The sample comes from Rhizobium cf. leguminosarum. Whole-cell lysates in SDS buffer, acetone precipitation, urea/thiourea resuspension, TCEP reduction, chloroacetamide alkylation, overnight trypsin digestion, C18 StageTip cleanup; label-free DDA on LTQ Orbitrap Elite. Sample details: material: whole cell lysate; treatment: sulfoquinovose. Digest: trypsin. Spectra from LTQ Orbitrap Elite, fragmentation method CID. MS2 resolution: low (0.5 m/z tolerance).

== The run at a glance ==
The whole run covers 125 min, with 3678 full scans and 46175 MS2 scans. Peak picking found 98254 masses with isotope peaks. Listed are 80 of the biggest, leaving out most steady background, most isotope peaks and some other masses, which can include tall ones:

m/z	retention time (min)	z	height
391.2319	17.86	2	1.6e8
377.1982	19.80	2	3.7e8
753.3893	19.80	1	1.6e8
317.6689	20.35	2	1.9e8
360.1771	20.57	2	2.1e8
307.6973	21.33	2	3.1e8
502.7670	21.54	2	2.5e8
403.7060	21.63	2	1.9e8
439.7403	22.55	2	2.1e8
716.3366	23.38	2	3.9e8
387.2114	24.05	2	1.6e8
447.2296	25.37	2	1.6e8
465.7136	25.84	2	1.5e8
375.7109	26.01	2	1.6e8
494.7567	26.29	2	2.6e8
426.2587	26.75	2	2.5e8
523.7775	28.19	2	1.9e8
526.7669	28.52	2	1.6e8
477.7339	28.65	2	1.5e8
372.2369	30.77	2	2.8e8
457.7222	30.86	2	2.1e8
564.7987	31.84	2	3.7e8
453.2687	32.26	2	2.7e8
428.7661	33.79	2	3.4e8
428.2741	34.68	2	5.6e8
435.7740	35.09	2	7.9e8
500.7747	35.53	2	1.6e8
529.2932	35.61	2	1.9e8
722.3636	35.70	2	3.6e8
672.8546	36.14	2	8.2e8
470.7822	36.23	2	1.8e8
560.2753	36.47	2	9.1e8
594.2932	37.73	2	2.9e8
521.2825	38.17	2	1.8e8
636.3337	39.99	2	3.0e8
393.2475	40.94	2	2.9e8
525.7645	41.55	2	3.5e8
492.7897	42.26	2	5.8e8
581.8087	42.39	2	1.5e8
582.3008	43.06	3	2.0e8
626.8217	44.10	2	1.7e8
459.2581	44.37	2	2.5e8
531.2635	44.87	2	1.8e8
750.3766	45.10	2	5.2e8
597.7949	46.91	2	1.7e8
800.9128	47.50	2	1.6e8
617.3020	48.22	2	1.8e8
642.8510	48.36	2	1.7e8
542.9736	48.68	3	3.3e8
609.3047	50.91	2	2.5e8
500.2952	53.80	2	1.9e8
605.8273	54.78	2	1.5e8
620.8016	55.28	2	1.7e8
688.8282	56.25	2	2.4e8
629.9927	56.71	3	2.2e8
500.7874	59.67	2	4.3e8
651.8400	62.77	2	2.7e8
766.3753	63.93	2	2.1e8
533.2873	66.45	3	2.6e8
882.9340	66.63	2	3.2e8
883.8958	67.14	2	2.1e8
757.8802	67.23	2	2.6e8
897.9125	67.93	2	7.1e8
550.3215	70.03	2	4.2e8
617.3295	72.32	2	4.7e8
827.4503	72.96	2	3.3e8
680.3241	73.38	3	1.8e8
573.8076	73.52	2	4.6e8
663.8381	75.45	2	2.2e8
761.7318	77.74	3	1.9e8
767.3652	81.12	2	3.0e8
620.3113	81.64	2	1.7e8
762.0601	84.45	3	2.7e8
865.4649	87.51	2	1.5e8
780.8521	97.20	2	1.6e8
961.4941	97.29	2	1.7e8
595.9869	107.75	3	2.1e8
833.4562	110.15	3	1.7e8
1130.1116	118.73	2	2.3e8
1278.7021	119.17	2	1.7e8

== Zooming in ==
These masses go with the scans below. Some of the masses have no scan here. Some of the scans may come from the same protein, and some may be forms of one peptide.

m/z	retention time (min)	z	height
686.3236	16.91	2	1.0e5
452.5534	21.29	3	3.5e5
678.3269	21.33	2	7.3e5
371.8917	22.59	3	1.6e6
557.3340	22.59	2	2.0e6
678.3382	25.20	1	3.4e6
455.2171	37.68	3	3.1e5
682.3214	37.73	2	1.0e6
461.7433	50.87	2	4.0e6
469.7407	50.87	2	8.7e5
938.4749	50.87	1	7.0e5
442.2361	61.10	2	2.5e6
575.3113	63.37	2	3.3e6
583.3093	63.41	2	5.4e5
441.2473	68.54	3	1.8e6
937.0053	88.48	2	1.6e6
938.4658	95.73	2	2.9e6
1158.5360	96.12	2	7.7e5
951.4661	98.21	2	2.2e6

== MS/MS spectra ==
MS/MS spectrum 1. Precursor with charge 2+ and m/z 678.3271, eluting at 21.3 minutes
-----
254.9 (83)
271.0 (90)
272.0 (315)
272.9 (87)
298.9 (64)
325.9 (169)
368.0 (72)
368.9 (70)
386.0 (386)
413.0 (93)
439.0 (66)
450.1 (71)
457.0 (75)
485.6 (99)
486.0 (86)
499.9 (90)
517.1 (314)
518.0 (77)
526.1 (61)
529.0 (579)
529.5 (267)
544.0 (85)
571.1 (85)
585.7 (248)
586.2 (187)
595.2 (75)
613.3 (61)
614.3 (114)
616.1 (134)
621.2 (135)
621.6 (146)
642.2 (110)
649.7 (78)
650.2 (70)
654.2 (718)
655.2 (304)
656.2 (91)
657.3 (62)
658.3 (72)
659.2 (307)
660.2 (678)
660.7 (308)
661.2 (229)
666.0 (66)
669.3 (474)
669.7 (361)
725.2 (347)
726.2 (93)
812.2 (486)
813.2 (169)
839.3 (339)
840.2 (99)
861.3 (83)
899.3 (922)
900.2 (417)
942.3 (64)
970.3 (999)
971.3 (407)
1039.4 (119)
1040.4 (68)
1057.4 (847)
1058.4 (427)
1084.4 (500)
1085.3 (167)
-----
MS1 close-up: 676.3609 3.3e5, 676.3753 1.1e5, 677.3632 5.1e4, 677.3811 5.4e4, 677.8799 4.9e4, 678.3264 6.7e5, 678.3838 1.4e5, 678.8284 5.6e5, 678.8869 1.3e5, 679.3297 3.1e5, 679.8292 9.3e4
Labelled peaks:
272.0	y(2) +PR
517.1	y(4) +MN
654.2	y(5) +H
725.2	y(6) +A
812.2	y(7) +S
899.3	y(8) +S
450.1	y(8)++
970.3	y(9) +A
1057.4	y(10) +S
529.0	y(10)++
585.7	y(11)++ +I
621.2	y(12)++ +A
649.7	y(13)++ +G
298.9	b(4)
457.0	b(6) +SA
544.0	b(7) +S
839.3	b(10) +SAH
1084.4	b(12) +MN
1039.4	y(10)-H2O
439.0	b(6)-H2O
526.1	b(7)-H2O
613.3	b(8)-H2O
271.0	a(4)
942.3	a(11)
386.0	b(5) or y(3)
485.6	y(9)++ or b(11)++
669.3	precursor-H2O++
518.0	y(4) iso1
655.2	y(5) iso1
726.2	y(6) iso1
813.2	y(7) iso1
840.2	b(10) iso1
900.2	y(8) iso1
971.3	y(9) iso1
1058.4	y(10) iso1
1085.3	b(12) iso1
Sequences that fit:
  GGAISASSAHMNPR: 0.99

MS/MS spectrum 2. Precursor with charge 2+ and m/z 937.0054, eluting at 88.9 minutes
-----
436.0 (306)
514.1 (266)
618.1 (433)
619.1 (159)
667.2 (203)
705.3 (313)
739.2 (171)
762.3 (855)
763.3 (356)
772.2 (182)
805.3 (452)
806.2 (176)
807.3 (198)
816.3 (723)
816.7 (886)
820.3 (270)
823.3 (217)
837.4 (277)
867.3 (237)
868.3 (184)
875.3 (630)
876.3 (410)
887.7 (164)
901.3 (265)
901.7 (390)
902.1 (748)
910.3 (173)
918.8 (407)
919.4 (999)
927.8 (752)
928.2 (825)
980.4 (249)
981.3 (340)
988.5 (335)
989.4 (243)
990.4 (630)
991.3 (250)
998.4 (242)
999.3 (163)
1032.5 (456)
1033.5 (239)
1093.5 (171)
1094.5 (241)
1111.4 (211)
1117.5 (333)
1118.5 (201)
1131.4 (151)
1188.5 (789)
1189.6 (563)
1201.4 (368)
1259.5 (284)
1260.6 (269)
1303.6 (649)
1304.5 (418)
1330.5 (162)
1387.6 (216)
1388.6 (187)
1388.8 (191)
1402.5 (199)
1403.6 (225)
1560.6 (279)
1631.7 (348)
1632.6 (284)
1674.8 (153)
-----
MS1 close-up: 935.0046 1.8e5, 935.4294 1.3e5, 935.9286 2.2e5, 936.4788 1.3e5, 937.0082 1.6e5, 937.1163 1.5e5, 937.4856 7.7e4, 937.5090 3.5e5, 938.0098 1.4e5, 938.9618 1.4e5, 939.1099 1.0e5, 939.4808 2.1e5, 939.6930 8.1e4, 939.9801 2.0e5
Labelled peaks:
618.1	y(6)
705.3	y(7) +S
762.3	y(8) +G
875.3	y(9) +I
988.5	y(10) +I
1117.5	y(11) +E
1188.5	y(12) +A
1303.6	y(13) +D
1402.5	y(14) +V
1560.6	y(16) +GT
837.4	y(17)++ +L
998.4	b(10)
1111.4	b(11) +I
667.2	b(7)-H2O
739.2	b(8)-NH3
867.3	b(9)-H2O
980.4	b(10)-H2O
981.3	b(10)-NH3
1093.5	b(11)-H2O
1094.5	b(11)-NH3
928.2	precursor-H2O++
619.1	y(6) iso1
763.3	y(8) iso1
876.3	y(9) iso1
989.4	y(10) iso1
999.3	b(10) iso1
1118.5	y(11) iso1
1189.6	y(12) iso1
1304.5	y(13) iso1
Sequences that fit:
  QALGTVDAEIIGSGPGFLK: 0.99

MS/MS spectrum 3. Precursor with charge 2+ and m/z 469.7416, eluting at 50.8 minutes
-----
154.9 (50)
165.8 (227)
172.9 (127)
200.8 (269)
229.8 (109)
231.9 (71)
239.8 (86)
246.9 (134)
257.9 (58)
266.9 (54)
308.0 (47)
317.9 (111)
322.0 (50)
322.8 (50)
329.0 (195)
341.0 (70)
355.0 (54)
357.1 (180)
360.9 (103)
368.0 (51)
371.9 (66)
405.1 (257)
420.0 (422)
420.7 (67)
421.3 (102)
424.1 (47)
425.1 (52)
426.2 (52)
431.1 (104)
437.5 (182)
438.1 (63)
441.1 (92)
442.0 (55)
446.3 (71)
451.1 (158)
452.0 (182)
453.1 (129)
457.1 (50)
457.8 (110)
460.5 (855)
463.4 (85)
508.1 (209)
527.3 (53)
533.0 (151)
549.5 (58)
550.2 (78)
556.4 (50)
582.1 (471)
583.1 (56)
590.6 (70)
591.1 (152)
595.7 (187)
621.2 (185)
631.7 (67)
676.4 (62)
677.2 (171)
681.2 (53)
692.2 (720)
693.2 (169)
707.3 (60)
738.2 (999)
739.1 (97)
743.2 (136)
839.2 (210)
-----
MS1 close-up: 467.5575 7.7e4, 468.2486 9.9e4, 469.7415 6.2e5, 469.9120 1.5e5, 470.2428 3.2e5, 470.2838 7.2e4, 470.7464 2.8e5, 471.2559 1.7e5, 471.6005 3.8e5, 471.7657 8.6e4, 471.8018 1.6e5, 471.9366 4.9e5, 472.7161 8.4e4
Labelled peaks:
231.9	y(2) +GR
360.9	y(3) +E
508.1	y(4) +F
621.2	y(5) +L
692.2	y(6) +A
839.2	y(7) +M[Oxidation]
420.0	y(7)++
246.9	b(2) +VM[Oxidation]
317.9	b(3) +A
431.1	b(4) +L
707.3	b(6) +FE
550.2	a(5)
460.5	precursor-H2O++
693.2	y(6) iso1
Sequences that fit:
  VM[Oxidation]ALFEGR: 0.99

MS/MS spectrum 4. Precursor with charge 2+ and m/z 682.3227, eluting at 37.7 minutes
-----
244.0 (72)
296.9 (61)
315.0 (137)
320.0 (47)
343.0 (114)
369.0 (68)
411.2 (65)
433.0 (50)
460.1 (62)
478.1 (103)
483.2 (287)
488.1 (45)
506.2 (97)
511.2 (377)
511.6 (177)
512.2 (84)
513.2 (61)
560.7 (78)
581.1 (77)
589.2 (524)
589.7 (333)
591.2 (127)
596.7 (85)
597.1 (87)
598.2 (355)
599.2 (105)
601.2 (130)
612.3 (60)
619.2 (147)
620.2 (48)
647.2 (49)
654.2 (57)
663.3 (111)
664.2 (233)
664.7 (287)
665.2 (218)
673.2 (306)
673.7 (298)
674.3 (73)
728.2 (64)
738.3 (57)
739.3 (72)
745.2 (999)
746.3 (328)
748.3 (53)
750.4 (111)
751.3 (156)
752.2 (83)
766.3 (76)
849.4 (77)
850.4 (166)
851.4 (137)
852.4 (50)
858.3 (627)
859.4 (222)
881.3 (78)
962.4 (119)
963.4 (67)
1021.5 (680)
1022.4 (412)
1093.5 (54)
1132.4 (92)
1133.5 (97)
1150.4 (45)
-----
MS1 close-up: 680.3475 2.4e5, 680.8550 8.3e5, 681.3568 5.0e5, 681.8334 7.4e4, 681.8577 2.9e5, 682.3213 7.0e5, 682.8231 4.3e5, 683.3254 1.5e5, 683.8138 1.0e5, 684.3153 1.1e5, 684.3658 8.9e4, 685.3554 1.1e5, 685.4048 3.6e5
Labelled peaks:
369.0	y(3) +HGR
483.2	y(4) +N
598.2	y(5) +D
745.2	y(6) +F
858.3	y(7) +I
1021.5	y(8) +Y
511.2	y(8)++
560.7	y(9)++ +V
589.2	y(10)++ +G
244.0	b(3) +GEG
343.0	b(4) +V
506.2	b(5) +Y
619.2	b(6) +I
766.3	b(7) +F
881.3	b(8) +D
1132.4	b(10) +NH
581.1	y(5)-NH3
728.2	y(6)-NH3
488.1	b(5)-H2O
601.2	b(6)-H2O
748.3	b(7)-H2O
478.1	a(5)
591.2	a(6)
738.3	a(7)
673.2	precursor-H2O++
599.2	y(5) iso1
620.2	b(6) iso1
746.3	y(6) iso1
859.4	y(7) iso1
1022.4	y(8) iso1
Sequences that fit:
  GEGVYIFDNHGR: 0.99

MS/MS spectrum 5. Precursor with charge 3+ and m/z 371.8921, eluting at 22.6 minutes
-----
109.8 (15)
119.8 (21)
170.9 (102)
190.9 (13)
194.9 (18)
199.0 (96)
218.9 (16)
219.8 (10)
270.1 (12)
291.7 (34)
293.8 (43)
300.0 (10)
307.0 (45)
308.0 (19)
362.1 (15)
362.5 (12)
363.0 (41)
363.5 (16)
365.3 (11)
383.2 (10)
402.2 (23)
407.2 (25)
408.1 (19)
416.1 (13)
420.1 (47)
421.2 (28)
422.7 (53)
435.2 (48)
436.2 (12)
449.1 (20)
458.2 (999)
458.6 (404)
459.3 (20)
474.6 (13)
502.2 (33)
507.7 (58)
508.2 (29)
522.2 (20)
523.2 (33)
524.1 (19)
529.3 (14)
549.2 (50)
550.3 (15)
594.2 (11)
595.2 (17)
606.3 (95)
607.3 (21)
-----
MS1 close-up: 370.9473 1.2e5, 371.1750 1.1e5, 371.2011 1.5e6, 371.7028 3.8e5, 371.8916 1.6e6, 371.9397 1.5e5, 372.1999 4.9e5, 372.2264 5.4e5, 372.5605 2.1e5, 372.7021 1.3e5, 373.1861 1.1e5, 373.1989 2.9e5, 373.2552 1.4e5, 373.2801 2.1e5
Labelled peaks:
502.2	y(4)
422.7	y(7)++ +LTK
458.2	y(8)++ +A
507.7	y(9)++ +V
199.0	b(2) +VV
170.9	a(2)
Sequences that fit:
  VVALTKPTER: 0.99

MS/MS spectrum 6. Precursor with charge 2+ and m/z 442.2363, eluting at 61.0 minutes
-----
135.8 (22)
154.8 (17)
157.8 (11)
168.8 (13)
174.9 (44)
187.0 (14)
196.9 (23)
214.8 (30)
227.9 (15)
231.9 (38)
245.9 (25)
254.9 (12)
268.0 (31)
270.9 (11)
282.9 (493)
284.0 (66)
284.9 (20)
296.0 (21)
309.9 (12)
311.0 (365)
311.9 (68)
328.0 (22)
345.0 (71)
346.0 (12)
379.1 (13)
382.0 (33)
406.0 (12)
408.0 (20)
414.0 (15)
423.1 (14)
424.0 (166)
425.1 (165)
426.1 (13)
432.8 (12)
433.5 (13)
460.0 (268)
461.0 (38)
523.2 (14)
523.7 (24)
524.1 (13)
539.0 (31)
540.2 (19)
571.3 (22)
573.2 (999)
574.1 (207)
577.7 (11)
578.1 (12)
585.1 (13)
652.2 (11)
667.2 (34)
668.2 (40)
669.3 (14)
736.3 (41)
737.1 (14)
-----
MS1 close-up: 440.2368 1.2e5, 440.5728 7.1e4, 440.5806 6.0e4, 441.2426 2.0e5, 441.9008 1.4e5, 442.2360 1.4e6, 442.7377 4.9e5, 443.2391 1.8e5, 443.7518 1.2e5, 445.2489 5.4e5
Labelled peaks:
174.9	y(1) +R
231.9	y(2) +G
345.0	y(3) +I
460.0	y(4) +D
573.2	y(5) +L
736.3	y(6) +Y
311.0	b(2) +FY
424.0	b(3) +L
539.0	b(4) +D
214.8	y(2)-NH3
328.0	y(3)-NH3
282.9	a(2)
135.8	immonium Y
461.0	y(4) iso1
574.1	y(5) iso1
737.1	y(6) iso1
Sequences that fit:
  FYLDIGR: 0.99

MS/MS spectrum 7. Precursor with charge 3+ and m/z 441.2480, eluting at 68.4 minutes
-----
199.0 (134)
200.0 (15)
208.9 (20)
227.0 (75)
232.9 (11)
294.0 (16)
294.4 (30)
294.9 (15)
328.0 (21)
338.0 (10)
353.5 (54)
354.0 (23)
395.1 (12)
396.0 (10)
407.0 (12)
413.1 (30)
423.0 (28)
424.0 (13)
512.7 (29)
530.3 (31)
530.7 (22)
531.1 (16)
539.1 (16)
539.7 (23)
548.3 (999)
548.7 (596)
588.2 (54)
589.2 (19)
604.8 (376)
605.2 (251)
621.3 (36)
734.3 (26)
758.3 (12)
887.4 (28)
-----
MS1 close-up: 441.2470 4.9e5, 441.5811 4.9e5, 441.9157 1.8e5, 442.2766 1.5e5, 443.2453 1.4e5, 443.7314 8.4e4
Labelled peaks:
758.3	y(6)
887.4	y(7) +E
512.7	y(8)++ +H
548.3	y(9)++ +A
604.8	y(10)++ +I
227.0	b(2) +II
621.3	b(6)
734.3	b(7) +I
199.0	a(2)
Sequences that fit:
  IIAHEGIFFFK: 0.99

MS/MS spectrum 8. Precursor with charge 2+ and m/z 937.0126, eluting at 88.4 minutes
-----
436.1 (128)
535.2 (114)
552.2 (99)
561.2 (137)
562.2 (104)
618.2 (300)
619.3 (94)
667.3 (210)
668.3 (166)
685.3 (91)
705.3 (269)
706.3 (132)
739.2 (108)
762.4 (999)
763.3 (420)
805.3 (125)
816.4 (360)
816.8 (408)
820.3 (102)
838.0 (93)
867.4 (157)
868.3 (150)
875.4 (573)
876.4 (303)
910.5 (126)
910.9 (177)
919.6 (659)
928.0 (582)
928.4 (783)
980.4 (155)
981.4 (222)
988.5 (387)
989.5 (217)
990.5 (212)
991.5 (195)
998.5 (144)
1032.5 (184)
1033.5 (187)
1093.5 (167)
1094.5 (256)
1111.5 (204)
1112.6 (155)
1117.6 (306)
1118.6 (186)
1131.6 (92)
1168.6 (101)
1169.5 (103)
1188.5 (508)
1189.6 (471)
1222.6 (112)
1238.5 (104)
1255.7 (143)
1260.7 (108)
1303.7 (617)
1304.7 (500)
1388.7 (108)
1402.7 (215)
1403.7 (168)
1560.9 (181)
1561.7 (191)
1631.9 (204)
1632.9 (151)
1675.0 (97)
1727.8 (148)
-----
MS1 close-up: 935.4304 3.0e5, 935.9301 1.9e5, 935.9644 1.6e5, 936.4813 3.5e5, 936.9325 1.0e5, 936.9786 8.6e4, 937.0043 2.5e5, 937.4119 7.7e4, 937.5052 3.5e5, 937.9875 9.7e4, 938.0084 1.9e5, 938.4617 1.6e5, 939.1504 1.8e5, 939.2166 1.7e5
Same precursor as scan 2. The peaks in common include scan 2's y(8), y(9), y(10), y(11), y(12), y(13), y(14) and y(16).
Labelled peaks:
561.2	y(5)
618.2	y(6) +G
705.3	y(7) +S
762.4	y(8) +G
875.4	y(9) +I
988.5	y(10) +I
1117.6	y(11) +E
1188.5	y(12) +A
1303.7	y(13) +D
1402.7	y(14) +V
1560.9	y(16) +GT
685.3	b(7)
998.5	b(10) +AEI
1111.5	b(11) +I
1168.6	b(12) +G
1255.7	b(13) +S
1727.8	y(18)-NH3
552.2	b(6)-H2O
667.3	b(7)-H2O
739.2	b(8)-NH3
867.4	b(9)-H2O
980.4	b(10)-H2O
981.4	b(10)-NH3
1093.5	b(11)-H2O
1094.5	b(11)-NH3
1238.5	b(13)-NH3
928.4	precursor-H2O++
619.3	y(6) iso1
706.3	y(7) iso1
763.3	y(8) iso1
876.4	y(9) iso1
989.5	y(10) iso1
1112.6	b(11) iso1
1118.6	y(11) iso1
1189.6	y(12) iso1
1304.7	y(13) iso1
1403.7	y(14) iso1
1561.7	y(16) iso1
Sequences that fit:
  QALGTVDAEIIGSGPGFLK: 0.90

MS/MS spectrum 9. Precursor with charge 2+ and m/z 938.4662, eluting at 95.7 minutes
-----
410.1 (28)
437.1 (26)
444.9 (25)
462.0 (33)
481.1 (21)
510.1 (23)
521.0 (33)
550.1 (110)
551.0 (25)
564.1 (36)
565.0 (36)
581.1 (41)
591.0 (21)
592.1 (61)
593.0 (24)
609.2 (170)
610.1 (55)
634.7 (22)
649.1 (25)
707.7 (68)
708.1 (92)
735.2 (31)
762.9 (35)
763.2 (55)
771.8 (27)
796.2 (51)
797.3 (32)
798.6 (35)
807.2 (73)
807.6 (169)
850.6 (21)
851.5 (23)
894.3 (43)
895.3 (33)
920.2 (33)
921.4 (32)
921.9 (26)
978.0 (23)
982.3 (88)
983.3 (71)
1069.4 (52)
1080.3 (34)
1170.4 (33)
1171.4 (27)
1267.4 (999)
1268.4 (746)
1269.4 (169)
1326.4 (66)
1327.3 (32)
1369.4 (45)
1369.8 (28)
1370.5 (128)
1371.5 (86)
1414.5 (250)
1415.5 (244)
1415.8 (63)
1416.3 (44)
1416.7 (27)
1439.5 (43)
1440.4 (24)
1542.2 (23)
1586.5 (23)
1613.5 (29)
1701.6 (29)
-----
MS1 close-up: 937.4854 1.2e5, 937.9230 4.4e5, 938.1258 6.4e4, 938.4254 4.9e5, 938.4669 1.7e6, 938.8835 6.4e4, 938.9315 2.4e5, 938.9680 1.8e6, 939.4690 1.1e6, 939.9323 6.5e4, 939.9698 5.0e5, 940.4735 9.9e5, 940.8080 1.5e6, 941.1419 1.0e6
Labelled peaks:
437.1	y(3) +FDR
550.1	y(4) +L
649.1	y(5) +V
796.2	y(6) +F
982.3	y(8) +GE
1069.4	y(9) +S
1170.4	y(10) +T
1267.4	y(11) +P
1414.5	y(12) +F
708.1	y(12)++
771.8	y(13)++ +Q
1613.5	y(14) +A
807.6	y(14)++
462.0	b(4)
609.2	b(5) +F
807.2	b(7) +PT
894.3	b(8) +S
1080.3	b(10) +GE
1326.4	b(12) +FV
1439.5	b(13) +L
1586.5	b(14) +F
1701.6	b(15) +D
444.9	b(4)-NH3
592.1	b(5)-NH3
581.1	a(5)
551.0	y(4) iso1
593.0	b(5)-NH3 iso1
610.1	b(5) iso1
797.3	y(6) iso1
1171.4	y(10) iso1
1268.4	y(11) iso1
1327.3	b(12) iso1
1415.5	y(12) iso1
1440.4	b(13) iso1
Sequences that fit:
  YVAQFPTSGEFVLFDR: 0.99

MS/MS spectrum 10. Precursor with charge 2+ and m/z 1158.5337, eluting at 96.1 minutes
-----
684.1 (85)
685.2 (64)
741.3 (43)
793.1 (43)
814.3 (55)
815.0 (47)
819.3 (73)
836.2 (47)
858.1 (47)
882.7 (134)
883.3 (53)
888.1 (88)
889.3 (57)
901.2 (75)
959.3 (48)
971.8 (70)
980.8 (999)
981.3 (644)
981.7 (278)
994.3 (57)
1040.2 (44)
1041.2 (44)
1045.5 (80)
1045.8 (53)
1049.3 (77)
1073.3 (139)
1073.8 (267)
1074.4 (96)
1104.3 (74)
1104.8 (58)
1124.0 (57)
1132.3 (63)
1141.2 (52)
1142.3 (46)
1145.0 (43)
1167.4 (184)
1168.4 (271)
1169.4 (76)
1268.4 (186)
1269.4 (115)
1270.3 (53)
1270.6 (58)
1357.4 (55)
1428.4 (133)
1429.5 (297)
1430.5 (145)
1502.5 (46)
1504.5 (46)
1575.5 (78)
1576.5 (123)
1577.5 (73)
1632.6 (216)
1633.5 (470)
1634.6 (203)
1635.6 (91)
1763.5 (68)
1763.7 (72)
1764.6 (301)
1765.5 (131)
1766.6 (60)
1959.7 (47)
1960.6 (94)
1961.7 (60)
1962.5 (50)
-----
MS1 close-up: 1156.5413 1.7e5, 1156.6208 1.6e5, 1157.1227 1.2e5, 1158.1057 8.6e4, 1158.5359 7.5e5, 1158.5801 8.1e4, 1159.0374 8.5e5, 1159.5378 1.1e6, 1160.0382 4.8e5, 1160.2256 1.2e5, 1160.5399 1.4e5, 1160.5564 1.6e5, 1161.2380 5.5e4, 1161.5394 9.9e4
Labelled peaks:
814.3	y(6)
1167.4	y(9) +PQQ
1268.4	y(10) +T
1428.4	y(11) +C[Carbamidomethyl]
1575.5	y(12) +F
1632.6	y(13) +G
1763.5	y(14) +M
882.7	y(14)++
1959.7	y(16) +PV
980.8	y(16)++
684.1	b(7)
741.3	b(8) +G
888.1	b(9) +F
1502.5	b(14)
1132.3	b(11)-NH3
1357.4	b(13)-NH3
889.3	b(9) iso1
1269.4	y(10) iso1
Sequences that fit:
  AGVEPVMGFC[Carbamidomethyl]TPQQYEDFLK: 0.90

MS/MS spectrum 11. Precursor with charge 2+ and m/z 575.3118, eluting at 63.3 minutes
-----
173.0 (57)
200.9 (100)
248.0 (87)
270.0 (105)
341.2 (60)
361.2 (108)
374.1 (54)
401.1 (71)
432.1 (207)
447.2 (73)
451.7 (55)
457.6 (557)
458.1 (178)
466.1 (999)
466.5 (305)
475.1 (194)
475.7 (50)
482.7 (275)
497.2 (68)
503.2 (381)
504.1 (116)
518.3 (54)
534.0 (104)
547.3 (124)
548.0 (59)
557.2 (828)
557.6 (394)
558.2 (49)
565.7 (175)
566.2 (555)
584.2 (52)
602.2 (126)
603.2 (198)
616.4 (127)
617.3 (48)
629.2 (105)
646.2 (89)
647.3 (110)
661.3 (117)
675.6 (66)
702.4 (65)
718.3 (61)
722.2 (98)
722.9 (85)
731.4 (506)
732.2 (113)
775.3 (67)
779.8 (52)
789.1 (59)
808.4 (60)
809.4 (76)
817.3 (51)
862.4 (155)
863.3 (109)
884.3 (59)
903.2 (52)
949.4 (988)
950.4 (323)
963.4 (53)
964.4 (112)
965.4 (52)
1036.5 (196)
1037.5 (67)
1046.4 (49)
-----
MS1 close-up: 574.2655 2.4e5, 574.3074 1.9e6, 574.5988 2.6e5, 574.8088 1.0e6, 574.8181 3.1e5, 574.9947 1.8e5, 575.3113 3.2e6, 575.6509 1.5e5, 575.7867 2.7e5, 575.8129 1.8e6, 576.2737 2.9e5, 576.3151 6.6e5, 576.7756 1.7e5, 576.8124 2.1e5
Labelled peaks:
248.0	y(2) +TK
361.2	y(3) +L
432.1	y(4) +A
503.2	y(5) +A
616.4	y(6) +I
731.4	y(7) +D
862.4	y(8) +M
949.4	y(9) +S
475.1	y(9)++
1036.5	y(10) +S
534.0	b(5)
647.3	b(6) +I
718.3	b(7) +A
270.0	b(3)-H2O
401.1	b(4)-H2O
629.2	b(6)-H2O
884.3	b(9)-H2O
173.0	a(2)
566.2	precursor-H2O++
504.1	y(5) iso1
617.3	y(6) iso1
732.2	y(7) iso1
863.3	y(8) iso1
950.4	y(9) iso1
1037.5	y(10) iso1
Sequences that fit:
  LSSMDIAALTK: 0.99

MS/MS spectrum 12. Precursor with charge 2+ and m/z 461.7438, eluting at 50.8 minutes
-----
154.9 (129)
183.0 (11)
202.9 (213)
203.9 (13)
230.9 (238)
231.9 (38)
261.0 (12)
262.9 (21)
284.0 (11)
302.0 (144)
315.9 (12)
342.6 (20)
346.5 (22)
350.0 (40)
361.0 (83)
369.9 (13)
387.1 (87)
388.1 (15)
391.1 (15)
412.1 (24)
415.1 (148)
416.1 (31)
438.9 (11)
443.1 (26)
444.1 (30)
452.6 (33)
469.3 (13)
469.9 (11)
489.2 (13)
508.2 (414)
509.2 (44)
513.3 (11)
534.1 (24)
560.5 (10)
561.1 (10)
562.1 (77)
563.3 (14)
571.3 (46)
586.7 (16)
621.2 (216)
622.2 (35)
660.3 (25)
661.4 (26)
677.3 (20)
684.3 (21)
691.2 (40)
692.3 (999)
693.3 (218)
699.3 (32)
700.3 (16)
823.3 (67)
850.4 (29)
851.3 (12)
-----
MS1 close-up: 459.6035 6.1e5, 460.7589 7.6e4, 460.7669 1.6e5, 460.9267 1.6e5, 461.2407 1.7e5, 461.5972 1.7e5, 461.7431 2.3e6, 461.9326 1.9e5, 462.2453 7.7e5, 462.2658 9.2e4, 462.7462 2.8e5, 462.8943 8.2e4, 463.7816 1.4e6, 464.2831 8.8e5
Compared with scan 3, the neutral mass is about 16.00 Da lighter. Shared peaks include that scan's y(3), y(4), y(5) and y(6). Moved by the same mass: that scan's b(2) to 230.9, b(3) to 302.0, b(4) to 415.1, b(6) to 691.2, y(7) to 823.3.
Labelled peaks:
361.0	y(3) +EGR
508.2	y(4) +F
621.2	y(5) +L
692.3	y(6) +A
346.5	y(6)++
823.3	y(7) +M
412.1	y(7)++
230.9	b(2) +VM
302.0	b(3) +A
415.1	b(4) +L
562.1	b(5) +F
691.2	b(6) +E
202.9	a(2)
387.1	a(4)
452.6	precursor-H2O++
416.1	b(4) iso1
509.2	y(4) iso1
563.3	b(5) iso1
622.2	y(5) iso1
693.3	y(6) iso1
Sequences that fit:
  VMALFEGR: 0.99

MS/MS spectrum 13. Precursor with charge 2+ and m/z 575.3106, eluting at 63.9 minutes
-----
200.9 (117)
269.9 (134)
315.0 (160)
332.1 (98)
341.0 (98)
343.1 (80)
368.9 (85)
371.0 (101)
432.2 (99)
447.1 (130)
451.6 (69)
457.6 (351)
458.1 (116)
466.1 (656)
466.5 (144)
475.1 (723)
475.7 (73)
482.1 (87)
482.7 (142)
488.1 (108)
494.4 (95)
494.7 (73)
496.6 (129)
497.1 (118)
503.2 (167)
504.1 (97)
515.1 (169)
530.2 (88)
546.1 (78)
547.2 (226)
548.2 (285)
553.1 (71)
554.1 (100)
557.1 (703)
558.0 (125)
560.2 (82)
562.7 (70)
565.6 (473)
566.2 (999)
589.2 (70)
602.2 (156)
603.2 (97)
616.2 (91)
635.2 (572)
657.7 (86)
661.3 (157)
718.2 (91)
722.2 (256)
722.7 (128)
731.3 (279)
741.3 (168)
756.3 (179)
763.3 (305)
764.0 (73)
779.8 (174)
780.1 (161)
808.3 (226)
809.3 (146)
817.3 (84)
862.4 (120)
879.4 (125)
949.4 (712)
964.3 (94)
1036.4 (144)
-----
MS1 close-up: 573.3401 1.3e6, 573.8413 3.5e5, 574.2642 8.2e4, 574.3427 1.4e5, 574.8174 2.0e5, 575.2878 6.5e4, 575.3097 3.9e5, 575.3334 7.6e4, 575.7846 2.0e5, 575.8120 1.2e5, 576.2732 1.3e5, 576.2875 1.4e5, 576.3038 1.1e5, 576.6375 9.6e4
The same precursor as scan 11. Shared peaks include that scan's y(4), y(5), y(6), y(7), y(8), y(9), y(9)++ and y(10).
Labelled peaks:
432.2	y(4)
503.2	y(5) +A
616.2	y(6) +I
731.3	y(7) +D
862.4	y(8) +M
949.4	y(9) +S
475.1	y(9)++
1036.4	y(10) +S
200.9	b(2) +LS
718.2	b(7)
343.1	y(3)-H2O
269.9	b(3)-H2O
566.2	precursor-H2O++
Sequences that fit:
  LSSMDIAALTK: 0.99

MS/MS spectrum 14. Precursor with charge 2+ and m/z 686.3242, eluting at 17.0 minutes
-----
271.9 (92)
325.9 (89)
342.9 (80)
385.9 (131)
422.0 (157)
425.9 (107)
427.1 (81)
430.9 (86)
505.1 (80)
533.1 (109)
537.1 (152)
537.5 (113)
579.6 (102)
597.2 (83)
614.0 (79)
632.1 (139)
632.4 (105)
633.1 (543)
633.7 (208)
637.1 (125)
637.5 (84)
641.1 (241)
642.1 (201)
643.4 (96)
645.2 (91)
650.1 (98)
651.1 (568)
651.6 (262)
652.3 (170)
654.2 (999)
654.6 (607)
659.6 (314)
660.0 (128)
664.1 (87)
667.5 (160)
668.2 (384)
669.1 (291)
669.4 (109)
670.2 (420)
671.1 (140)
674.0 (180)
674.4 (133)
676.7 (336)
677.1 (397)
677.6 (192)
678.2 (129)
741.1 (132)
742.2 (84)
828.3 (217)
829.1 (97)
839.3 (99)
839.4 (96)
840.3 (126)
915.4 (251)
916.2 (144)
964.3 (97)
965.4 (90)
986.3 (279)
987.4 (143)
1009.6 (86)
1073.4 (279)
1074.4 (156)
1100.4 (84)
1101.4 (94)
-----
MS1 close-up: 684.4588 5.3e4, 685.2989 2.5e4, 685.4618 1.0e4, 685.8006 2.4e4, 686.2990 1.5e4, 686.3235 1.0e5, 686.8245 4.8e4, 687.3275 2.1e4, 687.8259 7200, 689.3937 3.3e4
Against scan 1, this peptide measures about 15.99 Da heavier. Shared peaks include scan 1's b(10) and y(2). Moved by the same mass: that scan's b(12) to 1100.4, y(4) to 533.1, y(5) to 670.2, y(6) to 741.1, y(7) to 828.3.
Labelled peaks:
271.9	y(2) +PR
533.1	y(4) +M[Oxidation]N
670.2	y(5) +H
741.1	y(6) +A
828.3	y(7) +S
915.4	y(8) +S
1073.4	y(10) +SA
537.1	y(10)++
839.3	b(10)
1100.4	b(12) +M[Oxidation]N
986.3	y(9) or b(11)
677.1	precursor-H2O++
671.1	y(5) iso1
829.1	y(7) iso1
916.2	y(8) iso1
1074.4	y(10) iso1
Sequences that fit:
  GGAISASSAHM[Oxidation]NPR: 0.99

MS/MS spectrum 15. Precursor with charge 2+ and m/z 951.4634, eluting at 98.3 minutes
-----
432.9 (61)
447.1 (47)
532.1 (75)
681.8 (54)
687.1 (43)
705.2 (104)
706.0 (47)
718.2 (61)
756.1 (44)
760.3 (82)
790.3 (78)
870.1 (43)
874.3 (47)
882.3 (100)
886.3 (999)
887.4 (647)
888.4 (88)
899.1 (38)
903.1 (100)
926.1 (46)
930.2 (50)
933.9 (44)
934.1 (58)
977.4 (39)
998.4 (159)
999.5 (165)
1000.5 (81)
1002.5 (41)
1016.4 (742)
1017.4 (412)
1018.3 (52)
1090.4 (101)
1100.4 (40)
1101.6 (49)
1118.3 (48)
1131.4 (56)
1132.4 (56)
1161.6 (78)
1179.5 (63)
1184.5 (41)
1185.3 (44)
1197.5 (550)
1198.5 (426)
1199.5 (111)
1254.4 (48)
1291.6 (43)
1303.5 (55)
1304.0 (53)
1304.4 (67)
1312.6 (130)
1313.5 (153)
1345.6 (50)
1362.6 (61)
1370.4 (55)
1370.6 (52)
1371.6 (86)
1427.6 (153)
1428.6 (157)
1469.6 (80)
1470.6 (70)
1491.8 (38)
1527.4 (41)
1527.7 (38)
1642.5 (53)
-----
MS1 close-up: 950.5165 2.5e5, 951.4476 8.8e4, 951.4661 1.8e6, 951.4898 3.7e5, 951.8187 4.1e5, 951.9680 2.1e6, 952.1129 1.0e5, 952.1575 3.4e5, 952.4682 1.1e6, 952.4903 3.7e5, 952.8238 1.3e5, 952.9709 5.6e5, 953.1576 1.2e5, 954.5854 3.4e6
Labelled peaks:
532.1	y(4)
718.2	y(5) +W
886.3	y(7) +PA
999.5	y(8) +L
1197.5	y(10) +PT
1312.6	y(11) +D
1427.6	y(12) +D
705.2	b(6)
1016.4	b(9) +PTL
1184.5	b(11) +PA
1370.6	b(12) +W
1469.6	b(13) +V
1179.5	y(10)-H2O
687.1	b(6)-H2O
998.4	b(9)-H2O
706.0	b(6) iso1
887.4	y(7) iso1
1000.5	y(8) iso1
1017.4	b(9) iso1
1198.5	y(10) iso1
1428.6	y(12) iso1
1470.6	b(13) iso1
Sequences that fit:
  IFDVDDPTLPAWVEER: 0.99

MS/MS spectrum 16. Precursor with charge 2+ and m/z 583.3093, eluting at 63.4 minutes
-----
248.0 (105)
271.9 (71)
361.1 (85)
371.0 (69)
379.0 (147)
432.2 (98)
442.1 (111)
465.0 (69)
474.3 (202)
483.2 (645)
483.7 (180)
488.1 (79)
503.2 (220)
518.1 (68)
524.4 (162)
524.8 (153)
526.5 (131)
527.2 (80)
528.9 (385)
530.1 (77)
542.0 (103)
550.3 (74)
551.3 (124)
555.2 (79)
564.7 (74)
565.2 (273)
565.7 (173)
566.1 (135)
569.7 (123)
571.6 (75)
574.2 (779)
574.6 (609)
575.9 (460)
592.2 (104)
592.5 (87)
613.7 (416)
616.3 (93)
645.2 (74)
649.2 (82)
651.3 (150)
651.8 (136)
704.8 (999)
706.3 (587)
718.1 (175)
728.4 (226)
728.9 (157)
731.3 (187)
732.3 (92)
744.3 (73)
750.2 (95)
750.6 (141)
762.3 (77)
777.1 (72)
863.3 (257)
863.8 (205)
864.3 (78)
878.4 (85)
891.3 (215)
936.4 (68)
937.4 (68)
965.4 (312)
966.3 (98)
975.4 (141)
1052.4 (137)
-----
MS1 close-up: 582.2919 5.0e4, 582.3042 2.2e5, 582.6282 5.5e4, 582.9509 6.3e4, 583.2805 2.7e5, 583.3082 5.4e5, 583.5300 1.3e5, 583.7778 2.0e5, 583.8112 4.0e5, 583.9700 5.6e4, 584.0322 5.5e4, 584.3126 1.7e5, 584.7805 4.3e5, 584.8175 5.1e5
Compared with scan 11, this peptide measures about 16.00 Da heavier. Recurring here: scan 11's y(2), y(3), y(4), y(5), y(6) and y(7). Shifted by that mass, divided by the ion's charge: scan 11's b(5) to 550.3, y(8) to 878.4, y(9) to 965.4, y(9)++ to 483.2, y(10) to 1052.4.
Labelled peaks:
248.0	y(2) +TK
361.1	y(3) +L
432.2	y(4) +A
503.2	y(5) +A
616.3	y(6) +I
731.3	y(7) +D
878.4	y(8) +M[Oxidation]
965.4	y(9) +S
483.2	y(9)++
1052.4	y(10) +S
550.3	b(5)
645.2	b(6)-H2O
574.2	precursor-H2O++
732.3	y(7) iso1
966.3	y(9) iso1
Sequences that fit:
  LSSM[Oxidation]DIAALTK: 0.99

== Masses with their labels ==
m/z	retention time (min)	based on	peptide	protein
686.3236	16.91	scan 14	GGAISASSAHM[Oxidation]NPR	ppk2
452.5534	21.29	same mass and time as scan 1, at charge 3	GGAISASSAHMNPR	ppk2
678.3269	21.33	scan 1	GGAISASSAHMNPR	ppk2
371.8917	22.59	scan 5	VVALTKPTER	ppk2
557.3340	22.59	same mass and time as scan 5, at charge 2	VVALTKPTER	ppk2
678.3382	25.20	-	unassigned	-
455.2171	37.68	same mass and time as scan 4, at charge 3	GEGVYIFDNHGR	Aminotransferase (A0A1B1C532)
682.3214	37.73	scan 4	GEGVYIFDNHGR	Aminotransferase (A0A1B1C532)
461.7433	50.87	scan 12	VMALFEGR	ppk2
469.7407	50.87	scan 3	VM[Oxidation]ALFEGR	ppk2
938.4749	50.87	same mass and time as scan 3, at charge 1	VM[Oxidation]ALFEGR	ppk2
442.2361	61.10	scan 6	FYLDIGR	ppk2
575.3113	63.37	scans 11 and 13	LSSMDIAALTK	ppk2
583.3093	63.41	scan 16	LSSM[Oxidation]DIAALTK	ppk2
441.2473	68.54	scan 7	IIAHEGIFFFK	ppk2
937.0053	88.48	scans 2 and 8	QALGTVDAEIIGSGPGFLK	ppk2
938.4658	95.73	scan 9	YVAQFPTSGEFVLFDR	ppk2
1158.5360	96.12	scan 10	AGVEPVMGFC[Carbamidomethyl]TPQQYEDFLK	ppk2
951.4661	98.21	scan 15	IFDVDDPTLPAWVEER	ppk2

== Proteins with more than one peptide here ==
- Scans 1, 2, 3, 5, 6, 7, 8, 9, 10, 11, 12, 13, 14, 15 and 16: 10 peptides of ADP/GDP-polyphosphate phosphotransferase (ppk2, A0A7Y2RBK7, Rhizobium laguerreae). These scans cover residues 20-35, 78-85, 91-104, 108-117, 127-142, 148-167, 175-192, 212-222 and 275-293 of its 293 residues.